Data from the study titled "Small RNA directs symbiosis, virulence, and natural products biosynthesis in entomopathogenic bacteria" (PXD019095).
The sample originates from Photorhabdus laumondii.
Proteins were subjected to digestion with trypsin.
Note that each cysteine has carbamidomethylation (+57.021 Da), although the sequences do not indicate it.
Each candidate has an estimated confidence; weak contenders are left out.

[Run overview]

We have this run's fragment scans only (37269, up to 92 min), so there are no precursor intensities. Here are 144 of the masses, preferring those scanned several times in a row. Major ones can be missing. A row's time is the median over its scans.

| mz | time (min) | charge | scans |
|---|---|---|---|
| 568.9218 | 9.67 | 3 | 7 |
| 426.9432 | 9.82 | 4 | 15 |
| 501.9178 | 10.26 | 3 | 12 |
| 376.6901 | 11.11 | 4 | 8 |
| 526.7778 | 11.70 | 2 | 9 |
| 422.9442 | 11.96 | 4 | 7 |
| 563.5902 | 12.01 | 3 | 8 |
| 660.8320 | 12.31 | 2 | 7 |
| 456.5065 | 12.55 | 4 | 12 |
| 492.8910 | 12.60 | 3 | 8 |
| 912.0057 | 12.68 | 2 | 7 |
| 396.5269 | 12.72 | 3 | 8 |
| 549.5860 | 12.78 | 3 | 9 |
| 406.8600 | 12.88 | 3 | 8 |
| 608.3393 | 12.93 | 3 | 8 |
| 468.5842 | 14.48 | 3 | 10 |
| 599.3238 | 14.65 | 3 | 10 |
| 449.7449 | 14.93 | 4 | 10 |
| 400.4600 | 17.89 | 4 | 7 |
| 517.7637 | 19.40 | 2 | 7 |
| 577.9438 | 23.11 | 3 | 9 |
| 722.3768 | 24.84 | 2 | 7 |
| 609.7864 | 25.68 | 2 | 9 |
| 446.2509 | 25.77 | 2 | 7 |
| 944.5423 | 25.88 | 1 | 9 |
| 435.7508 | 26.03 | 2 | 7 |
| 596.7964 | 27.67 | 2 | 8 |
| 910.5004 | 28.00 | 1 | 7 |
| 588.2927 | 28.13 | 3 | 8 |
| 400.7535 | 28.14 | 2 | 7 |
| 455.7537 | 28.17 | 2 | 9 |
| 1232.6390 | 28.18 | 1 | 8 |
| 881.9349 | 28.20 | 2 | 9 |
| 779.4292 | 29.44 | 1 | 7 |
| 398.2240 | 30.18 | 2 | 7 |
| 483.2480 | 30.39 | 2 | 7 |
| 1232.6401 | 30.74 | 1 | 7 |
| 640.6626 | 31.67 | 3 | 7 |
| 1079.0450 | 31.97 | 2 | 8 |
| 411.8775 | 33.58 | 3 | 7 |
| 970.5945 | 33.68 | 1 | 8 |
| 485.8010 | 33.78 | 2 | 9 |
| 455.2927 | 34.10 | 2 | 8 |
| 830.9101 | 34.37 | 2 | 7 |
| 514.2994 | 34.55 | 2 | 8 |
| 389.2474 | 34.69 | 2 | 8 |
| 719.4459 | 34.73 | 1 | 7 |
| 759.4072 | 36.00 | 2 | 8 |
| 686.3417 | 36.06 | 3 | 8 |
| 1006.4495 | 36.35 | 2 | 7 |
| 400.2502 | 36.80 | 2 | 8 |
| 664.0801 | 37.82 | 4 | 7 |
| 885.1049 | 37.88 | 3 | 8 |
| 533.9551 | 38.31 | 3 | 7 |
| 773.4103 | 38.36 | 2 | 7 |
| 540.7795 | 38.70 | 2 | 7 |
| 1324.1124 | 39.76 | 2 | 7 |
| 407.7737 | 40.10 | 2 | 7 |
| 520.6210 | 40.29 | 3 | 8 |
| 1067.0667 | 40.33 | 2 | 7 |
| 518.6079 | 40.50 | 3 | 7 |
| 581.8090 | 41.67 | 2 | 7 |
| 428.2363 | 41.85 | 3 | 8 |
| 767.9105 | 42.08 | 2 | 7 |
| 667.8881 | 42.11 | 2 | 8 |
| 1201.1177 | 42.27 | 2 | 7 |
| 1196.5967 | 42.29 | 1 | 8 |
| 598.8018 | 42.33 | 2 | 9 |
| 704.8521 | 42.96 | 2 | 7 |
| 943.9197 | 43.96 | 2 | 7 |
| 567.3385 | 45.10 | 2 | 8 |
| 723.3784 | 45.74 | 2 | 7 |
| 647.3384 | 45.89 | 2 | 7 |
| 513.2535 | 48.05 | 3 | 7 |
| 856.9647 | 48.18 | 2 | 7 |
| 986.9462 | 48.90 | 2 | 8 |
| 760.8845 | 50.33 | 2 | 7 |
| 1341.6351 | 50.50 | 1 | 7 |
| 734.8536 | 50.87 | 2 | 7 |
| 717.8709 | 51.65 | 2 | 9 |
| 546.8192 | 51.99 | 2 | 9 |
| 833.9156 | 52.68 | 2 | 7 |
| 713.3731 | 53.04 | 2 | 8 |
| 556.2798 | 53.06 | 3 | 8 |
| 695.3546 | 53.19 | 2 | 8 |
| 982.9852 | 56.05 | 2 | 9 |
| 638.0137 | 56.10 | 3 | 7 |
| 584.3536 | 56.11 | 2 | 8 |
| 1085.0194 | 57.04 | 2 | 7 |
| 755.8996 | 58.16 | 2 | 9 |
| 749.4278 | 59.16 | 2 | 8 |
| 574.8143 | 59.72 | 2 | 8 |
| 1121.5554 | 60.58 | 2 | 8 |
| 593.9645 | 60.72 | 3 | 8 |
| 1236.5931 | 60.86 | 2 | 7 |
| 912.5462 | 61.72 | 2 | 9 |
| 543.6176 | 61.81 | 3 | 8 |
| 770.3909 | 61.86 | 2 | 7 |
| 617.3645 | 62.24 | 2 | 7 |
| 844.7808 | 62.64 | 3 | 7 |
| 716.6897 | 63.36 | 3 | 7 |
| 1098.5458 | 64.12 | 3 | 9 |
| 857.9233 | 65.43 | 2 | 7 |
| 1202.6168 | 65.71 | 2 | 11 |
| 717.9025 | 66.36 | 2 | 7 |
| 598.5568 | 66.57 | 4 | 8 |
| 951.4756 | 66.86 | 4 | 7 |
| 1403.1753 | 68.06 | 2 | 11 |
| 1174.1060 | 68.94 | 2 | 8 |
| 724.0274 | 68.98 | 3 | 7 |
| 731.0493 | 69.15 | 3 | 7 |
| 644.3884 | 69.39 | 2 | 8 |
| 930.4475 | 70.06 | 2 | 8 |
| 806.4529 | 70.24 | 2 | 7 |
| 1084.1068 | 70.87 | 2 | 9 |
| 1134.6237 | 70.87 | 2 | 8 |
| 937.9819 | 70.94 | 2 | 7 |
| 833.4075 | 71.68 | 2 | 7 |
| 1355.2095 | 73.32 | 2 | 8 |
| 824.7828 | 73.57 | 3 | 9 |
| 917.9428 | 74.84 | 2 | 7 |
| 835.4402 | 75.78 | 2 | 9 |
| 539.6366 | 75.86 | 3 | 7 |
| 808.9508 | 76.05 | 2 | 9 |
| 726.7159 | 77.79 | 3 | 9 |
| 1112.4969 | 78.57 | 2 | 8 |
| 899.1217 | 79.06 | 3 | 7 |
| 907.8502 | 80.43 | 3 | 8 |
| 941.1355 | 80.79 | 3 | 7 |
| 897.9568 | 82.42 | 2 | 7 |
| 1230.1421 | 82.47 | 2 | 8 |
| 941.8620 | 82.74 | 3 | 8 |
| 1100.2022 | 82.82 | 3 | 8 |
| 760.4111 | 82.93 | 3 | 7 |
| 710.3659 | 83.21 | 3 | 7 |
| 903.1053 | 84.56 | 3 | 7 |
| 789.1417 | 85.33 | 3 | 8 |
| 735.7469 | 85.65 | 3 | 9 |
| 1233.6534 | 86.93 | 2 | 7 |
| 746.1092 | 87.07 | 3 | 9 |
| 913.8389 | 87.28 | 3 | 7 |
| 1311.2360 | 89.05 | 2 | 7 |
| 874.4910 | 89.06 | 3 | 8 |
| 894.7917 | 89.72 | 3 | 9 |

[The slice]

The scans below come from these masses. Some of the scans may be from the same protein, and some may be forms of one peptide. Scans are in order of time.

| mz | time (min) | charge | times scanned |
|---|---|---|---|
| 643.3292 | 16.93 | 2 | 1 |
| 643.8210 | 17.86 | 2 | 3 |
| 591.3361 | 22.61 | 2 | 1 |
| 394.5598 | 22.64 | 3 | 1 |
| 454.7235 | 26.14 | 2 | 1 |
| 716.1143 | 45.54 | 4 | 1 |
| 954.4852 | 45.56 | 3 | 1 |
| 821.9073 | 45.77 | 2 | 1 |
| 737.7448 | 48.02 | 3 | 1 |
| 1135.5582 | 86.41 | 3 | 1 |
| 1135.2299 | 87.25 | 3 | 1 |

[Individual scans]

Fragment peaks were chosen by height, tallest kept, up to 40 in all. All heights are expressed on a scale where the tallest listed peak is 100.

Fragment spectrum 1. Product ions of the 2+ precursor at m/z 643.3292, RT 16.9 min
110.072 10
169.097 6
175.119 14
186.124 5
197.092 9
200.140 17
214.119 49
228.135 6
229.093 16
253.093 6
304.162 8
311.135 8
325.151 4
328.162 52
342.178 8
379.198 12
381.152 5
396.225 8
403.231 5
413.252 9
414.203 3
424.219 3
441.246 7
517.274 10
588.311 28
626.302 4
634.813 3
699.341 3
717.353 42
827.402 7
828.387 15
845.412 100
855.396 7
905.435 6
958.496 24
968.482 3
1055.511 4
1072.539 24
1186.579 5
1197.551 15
Ions assigned: y1 175.12; y2 304.16; y3 403.23; y4 517.27; y5 588.31; y6 717.35; y7 845.41; y8 958.50; y9 1072.54; y10 1186.58; b2 214.12; b3 328.16; b4 441.25; y6-H2O 699.34; y7-H2O 827.40; y7-NH3 828.39; y7-H2O++ 414.20; y9-NH3 1055.51; b2-NH3 197.09; b3-NH3 311.14; b4-NH3 424.22; a2 186.12; a4 413.25; parent-NH3++ 634.81; int. NI-CO 200.14; int. NI 228.14; int. NN 229.09; int. NNI 342.18
Sequence: VNNIQEANVER
Probability correct: 99%
From: LPS O-antigen length regulator (fepE, A0A6L9JRS9)

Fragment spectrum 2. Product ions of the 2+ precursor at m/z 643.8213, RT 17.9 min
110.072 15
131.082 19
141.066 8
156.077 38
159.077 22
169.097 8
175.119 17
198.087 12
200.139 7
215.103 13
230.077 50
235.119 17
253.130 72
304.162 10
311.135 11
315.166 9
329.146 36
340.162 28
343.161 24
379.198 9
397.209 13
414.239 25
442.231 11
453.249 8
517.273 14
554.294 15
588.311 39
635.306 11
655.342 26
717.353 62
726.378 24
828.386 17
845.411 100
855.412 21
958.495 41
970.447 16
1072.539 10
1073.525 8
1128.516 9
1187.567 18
Compared with scan 1, this peptide measures about 0.98 Da heavier. Recurring here: scan 1's y1, y2, y4, y5, y6, y7, y8 and y9. Shifted by that mass: that scan's b2 to 215.10, b3 to 329.15, b4 to 442.23, y10 to 1187.57.
Ions assigned: y1 175.12; y2 304.16; y4 517.27; y5 588.31; y6 717.35; y7 845.41; y8 958.50; y9 1072.54; y10 1187.57; b2 215.10; b3 329.15; b4 442.23; y7-NH3 828.39; b3-H2O 311.14; a4 414.24; parent-NH3++ 635.31; int. N(deam)N 230.08; int. N(deam)NI 343.16; y9 iso1 1073.53
Sequence: VN(deam)NIQEANVER
Probability correct: 98%
From: LPS O-antigen length regulator (fepE, A0A6L9JRS9)

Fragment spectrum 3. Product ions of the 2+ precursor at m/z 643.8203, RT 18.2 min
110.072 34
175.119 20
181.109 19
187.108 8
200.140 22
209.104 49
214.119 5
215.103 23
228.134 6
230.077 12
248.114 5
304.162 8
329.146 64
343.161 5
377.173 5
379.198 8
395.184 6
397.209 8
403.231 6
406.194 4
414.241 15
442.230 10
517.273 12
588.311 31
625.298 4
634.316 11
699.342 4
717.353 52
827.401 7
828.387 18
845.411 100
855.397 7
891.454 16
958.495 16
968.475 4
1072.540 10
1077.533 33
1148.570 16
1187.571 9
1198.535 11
The same precursor as scan 2 and at about the same time. Recurring here: scan 2's y2, y4, y5, y6, y7, y8, y9 and y10.
Ions assigned: y1 175.12; y2 304.16; y3 403.23; y4 517.27; y5 588.31; y6 717.35; y7 845.41; y8 958.50; y9 1072.54; y10 1187.57; b2 215.10; b3 329.15; b4 442.23; y7-H2O 827.40; y7-NH3 828.39; a2 187.11; a4 414.24; int. NI-CO 200.14; int. NV 214.12; int. NI 228.13; int. N(deam)N 230.08; int. N(deam)NI 343.16
Sequence: VN(deam)NIQEANVER
Probability correct: 98%
From: LPS O-antigen length regulator (fepE, A0A6L9JRS9)

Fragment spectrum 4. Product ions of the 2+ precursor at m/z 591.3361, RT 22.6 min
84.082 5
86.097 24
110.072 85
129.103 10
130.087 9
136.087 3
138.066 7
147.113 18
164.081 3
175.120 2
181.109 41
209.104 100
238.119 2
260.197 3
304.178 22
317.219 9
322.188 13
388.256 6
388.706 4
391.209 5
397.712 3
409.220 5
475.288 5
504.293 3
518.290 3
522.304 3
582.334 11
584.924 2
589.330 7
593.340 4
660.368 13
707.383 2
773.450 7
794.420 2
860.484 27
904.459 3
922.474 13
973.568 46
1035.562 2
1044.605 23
Ions assigned: y1 147.11; y2 260.20; y3 317.22; y4 388.26; y5 475.29; y6 589.33; y7 660.37; y8 773.45; y9 860.48; y10 973.57; y11 1044.61; b2 209.10; b3 322.19; b4 409.22; b5 522.30; b6 593.34; b7 707.38; b8 794.42; b8++ 397.71; b10 922.47; b11 1035.56; y1-H2O 129.10; y1-NH3 130.09; b3-H2O 304.18; b4-H2O 391.21; b5-H2O 504.29; b8-H2O++ 388.71; b10-H2O 904.46; a2 181.11; parent-H2O++ 582.33; immonium K-NH3 84.08; immonium L/I 86.10; immonium H 110.07
Sequence: HALSIANSAGIK
Probability correct: 99%
From: LPS O-antigen length regulator (fepE, A0A6L9JRS9)

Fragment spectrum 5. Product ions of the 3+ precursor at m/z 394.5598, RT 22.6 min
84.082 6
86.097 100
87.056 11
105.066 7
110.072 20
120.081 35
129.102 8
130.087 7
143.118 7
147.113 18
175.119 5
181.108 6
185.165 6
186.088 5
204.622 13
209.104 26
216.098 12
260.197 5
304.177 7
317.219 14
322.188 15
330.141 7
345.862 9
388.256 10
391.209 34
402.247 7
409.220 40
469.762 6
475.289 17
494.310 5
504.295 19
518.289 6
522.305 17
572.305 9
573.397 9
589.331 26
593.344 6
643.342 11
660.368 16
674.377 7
Same neutral mass as scan 4, in a different charge state and at about the same time. Recurring here: that scan's b6, y1, y2, y3, y4, y5, y6 and y7.
Ions assigned: y1 147.11; y2 260.20; y3 317.22; y4 388.26; y5 475.29; y6 589.33; y7 660.37; b2 209.10; b3 322.19; b4 409.22; b5 522.31; b6 593.34; y1-H2O 129.10; y1-NH3 130.09; y6-NH3 572.31; y7-NH3 643.34; b3-H2O 304.18; b4-H2O 391.21; b5-H2O 504.30; a2 181.11; a5 494.31; int. AN 186.09; int. SAG 216.10; int. NSAG 330.14; immonium K-NH3 84.08; immonium L/I 86.10; immonium N 87.06; immonium H 110.07
Sequence: HALSIANSAGIK
Probability correct: 99%
From: LPS O-antigen length regulator (fepE, A0A6L9JRS9)

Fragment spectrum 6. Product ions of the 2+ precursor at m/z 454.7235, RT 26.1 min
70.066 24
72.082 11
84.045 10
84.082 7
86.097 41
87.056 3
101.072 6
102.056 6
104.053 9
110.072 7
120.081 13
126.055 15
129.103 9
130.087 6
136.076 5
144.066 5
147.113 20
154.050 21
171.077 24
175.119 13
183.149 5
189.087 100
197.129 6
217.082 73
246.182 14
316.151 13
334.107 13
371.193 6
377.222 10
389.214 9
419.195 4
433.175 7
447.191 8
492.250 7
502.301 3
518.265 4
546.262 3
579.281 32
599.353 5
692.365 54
Ions assigned: y1 147.11; y2 246.18; y3 377.22; y4 492.25; y5 579.28; y6 692.37; b2 217.08; y1-H2O 129.10; y1-NH3 130.09; a2 189.09; int. LSD 316.15; int. SDM 334.11; int. SDMV 433.18; int. LSDM 447.19; immonium V 72.08; immonium E-H2O 84.05; immonium K-NH3 84.08; immonium L/I 86.10; immonium E 102.06; immonium M 104.05
Sequence: SELSDMVK
Probability correct: 99%
From: LPS O-antigen length regulator (fepE, A0A6L9JRS9)

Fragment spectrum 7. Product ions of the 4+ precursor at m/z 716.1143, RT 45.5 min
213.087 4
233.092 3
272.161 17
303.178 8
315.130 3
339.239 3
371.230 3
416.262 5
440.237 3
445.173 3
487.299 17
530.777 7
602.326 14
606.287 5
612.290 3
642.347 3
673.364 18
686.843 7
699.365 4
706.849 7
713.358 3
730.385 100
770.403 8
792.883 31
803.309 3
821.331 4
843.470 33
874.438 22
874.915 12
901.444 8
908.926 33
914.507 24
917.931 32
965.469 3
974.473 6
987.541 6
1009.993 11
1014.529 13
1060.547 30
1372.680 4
Ions assigned: y2 303.18; y3 416.26; y4 487.30; y5 602.33; y6 673.36; y7 730.39; y8 843.47; y9 914.51; b3 339.24; b6 642.35; b7 699.37; b8 770.40; b9 901.44; b10 1014.53; b13 1372.68; b13++ 686.84; b15++ 792.88; b17++ 917.93; b17+++ 612.29; b18++ 974.47; b19++ 1009.99; y7-NH3 713.36; b17-H2O++ 908.93; b18-H2O++ 965.47; int. DP 213.09; int. SIA 272.16; int. GADA 315.13
Sequence: KPISSEGAMIKDDPDYSIALGADALQR
Probability correct: 99%
From: LPS O-antigen length regulator (fepE, A0A6L9JRS9)

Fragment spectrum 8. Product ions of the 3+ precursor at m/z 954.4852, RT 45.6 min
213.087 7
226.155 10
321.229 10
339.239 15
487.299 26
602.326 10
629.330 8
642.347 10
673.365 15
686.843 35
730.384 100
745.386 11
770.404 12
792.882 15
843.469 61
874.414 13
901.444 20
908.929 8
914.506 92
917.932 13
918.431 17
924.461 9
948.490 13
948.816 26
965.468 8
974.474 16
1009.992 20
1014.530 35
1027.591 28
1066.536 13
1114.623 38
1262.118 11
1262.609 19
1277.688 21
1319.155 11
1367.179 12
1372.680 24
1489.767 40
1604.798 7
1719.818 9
The same neutral mass as scan 7, at another charge and at about the same time. The peaks in common include scan 7's b18++, b19++, y4, y5, y6, y7, y8 and y9.
Ions assigned: y4 487.30; y5 602.33; y6 673.37; y7 730.38; y8 843.47; y9 914.51; y10 1027.59; y11 1114.62; y12 1277.69; y14 1489.77; y14++ 745.39; y15 1604.80; y16 1719.82; y17++ 924.46; y24++ 1262.12; y26++ 1367.18; b2 226.16; b3 339.24; b6 642.35; b8 770.40; b9 901.44; b10 1014.53; b12++ 629.33; b13 1372.68; b13++ 686.84; b15++ 792.88; b16++ 874.41; b17++ 917.93; b18++ 974.47; b19++ 1009.99; b20++ 1066.54; b3-H2O 321.23; b17-H2O++ 908.93; b18-H2O++ 965.47; parent-NH3+++ 948.82; int. DP 213.09; b17++ iso1 918.43; y24++ iso1 1262.61
Sequence: KPISSEGAMIKDDPDYSIALGADALQR
Probability correct: 99%
From: LPS O-antigen length regulator (fepE, A0A6L9JRS9)

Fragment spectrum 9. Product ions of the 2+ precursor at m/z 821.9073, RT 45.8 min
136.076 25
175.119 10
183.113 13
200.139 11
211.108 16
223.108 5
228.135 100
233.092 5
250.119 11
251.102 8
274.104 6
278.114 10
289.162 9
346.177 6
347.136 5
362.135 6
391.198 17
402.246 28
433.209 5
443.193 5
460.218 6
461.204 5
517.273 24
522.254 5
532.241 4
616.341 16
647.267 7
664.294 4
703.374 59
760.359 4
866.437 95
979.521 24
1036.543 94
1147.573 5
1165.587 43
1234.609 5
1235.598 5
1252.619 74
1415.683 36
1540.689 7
Ions assigned: y1 175.12; y2 289.16; y3 402.25; y4 517.27; y5 616.34; y6 703.37; y7 866.44; y8 979.52; y9 1036.54; y10 1165.59; y11 1252.62; y12 1415.68; b2 228.14; b3 391.20; b6 664.29; y10-H2O 1147.57; y11-H2O 1234.61; y11-NH3 1235.60; b2-NH3 211.11; b4-H2O 460.22; b4-NH3 461.20; b6-NH3 647.27; b7-NH3 760.36; a2 200.14; int. YS-CO 223.11; int. YS-H2O 233.09; int. NY-CO 250.12; int. YS 251.10; int. SEG 274.10; int. NY 278.11; immonium Y 136.08
Sequence: LNYSEGLYSVDLNR
Probability correct: 99%
From: LPS O-antigen length regulator (fepE, A0A6L9JRS9)

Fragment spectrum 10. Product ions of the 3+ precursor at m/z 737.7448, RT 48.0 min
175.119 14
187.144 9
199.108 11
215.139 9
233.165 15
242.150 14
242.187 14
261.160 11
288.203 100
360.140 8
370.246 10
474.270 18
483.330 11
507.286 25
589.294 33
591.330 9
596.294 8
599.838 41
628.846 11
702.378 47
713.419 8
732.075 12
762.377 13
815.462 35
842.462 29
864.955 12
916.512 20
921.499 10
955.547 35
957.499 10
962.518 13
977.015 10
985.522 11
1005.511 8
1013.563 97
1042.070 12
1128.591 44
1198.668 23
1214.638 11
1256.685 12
Ions assigned: y1 175.12; y2 288.20; y4 474.27; y5 589.29; y6 702.38; y7 815.46; y8 916.51; y9 1013.56; y9++ 507.29; y10 1128.59; y11 1256.69; y11++ 628.85; y15++ 864.96; y16++ 921.50; y17++ 985.52; y18++ 1042.07; b2 242.19; b3 370.25; b4 483.33; b6 713.42; b7 842.46; b8 955.55; b10 1198.67; b10++ 599.84; b17++ 962.52; y17-NH3++ 977.02; b4-H2O++ 233.17; b10-NH3++ 591.33; parent-NH3+++ 732.08; int. IT-CO 187.14; int. PT 199.11; int. IT 215.14; int. LQ 242.15; int. TEE 360.14
Sequence: KLQITEEIKDPTLIDADLR
Probability correct: 99%
From: LPS O-antigen length regulator (fepE, A0A6L9JRS9)

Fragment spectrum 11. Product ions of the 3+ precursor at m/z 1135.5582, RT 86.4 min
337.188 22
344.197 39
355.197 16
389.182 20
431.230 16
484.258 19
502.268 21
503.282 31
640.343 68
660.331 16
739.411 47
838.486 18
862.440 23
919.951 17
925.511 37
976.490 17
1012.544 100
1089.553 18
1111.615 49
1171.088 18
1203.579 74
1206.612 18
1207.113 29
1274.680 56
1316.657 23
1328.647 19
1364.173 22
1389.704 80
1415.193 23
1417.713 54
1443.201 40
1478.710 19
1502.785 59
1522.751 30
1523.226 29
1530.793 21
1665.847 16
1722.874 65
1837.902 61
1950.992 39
Ions assigned: y4 503.28; y5 640.34; y6 739.41; y7 838.49; y8 925.51; y9 1012.54; y10 1111.62; y11 1274.68; y12 1389.70; y13 1502.79; y14 1665.85; y15 1722.87; y16 1837.90; y17 1950.99; y19++ 1089.55; y20++ 1171.09; y21++ 1206.61; y23++ 1328.65; y24++ 1364.17; y26++ 1443.20; y27++ 1478.71; b3-H2O 344.20; b4-H2O 431.23; b5-H2O 502.27; b7-H2O 660.33; y21++ iso1 1207.11
Sequence: LTFSAGTAEDAYNLLN(deam)GYIDYVSSVVHEQVK
Probability correct: 99%
From: LPS O-antigen length regulator (fepE, A0A6L9JRS9)

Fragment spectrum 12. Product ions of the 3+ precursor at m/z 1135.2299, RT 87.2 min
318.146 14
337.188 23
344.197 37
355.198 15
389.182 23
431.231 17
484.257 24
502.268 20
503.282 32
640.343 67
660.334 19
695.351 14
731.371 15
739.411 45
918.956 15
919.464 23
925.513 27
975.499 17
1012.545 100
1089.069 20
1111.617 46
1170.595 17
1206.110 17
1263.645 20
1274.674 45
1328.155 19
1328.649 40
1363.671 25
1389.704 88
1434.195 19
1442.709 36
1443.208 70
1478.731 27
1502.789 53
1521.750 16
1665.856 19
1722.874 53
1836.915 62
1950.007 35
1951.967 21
Relative to scan 11, the neutral mass is about 0.98 Da lighter. The peaks in common include scan 11's y8, y9, y10, y11, y12, y13, y14 and y15. Shifted by that mass, divided by the ion's charge: scan 11's y16 to 1836.92, y17 to 1950.01, y19++ to 1089.07, y20++ to 1170.60, y21++ to 1206.11.
Ions assigned: y4 503.28; y5 640.34; y6 739.41; y8 925.51; y9 1012.55; y10 1111.62; y11 1274.67; y12 1389.70; y12++ 695.35; y13 1502.79; y14 1665.86; y15 1722.87; y16 1836.92; y16++ 918.96; y17 1950.01; y17++ 975.50; y19++ 1089.07; y20++ 1170.60; y21++ 1206.11; y22++ 1263.65; y23++ 1328.16; y24++ 1363.67; y26++ 1442.71; y28++ 1521.75; y26-NH3++ 1434.20; b3-H2O 344.20; b4-H2O 431.23; b5-H2O 502.27; b7-H2O 660.33; b8-H2O 731.37; y16++ iso1 919.46; y23++ iso1 1328.65; y26++ iso1 1443.21
Sequence: LTFSAGTAEDAYNLLNGYIDYVSSVVHEQVK
Probability correct: 99%
From: LPS O-antigen length regulator (fepE, A0A6L9JRS9)

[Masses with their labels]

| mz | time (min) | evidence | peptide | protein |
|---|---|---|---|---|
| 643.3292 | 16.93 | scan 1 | VNNIQEANVER | fepE |
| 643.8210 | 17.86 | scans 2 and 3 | VN(deam)NIQEANVER | fepE |
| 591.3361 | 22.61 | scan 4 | HALSIANSAGIK | fepE |
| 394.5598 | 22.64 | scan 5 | HALSIANSAGIK | fepE |
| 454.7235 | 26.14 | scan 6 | SELSDMVK | fepE |
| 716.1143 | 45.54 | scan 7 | KPISSEGAMIKDDPDYSIALGADALQR | fepE |
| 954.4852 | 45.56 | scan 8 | KPISSEGAMIKDDPDYSIALGADALQR | fepE |
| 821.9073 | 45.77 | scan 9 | LNYSEGLYSVDLNR | fepE |
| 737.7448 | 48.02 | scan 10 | KLQITEEIKDPTLIDADLR | fepE |
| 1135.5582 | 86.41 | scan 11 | LTFSAGTAEDAYNLLN(deam)GYIDYVSSVVHEQVK | fepE |
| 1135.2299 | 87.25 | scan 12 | LTFSAGTAEDAYNLLNGYIDYVSSVVHEQVK | fepE |

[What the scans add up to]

- Scans 1, 2, 3, 4, 5, 6, 7, 8, 9, 10, 11 and 12: 7 peptides of LPS O-antigen length regulator (fepE, A0A6L9JRS9). These scans cover residues 171-209, 212-236 and 239-296 of its 367 residues.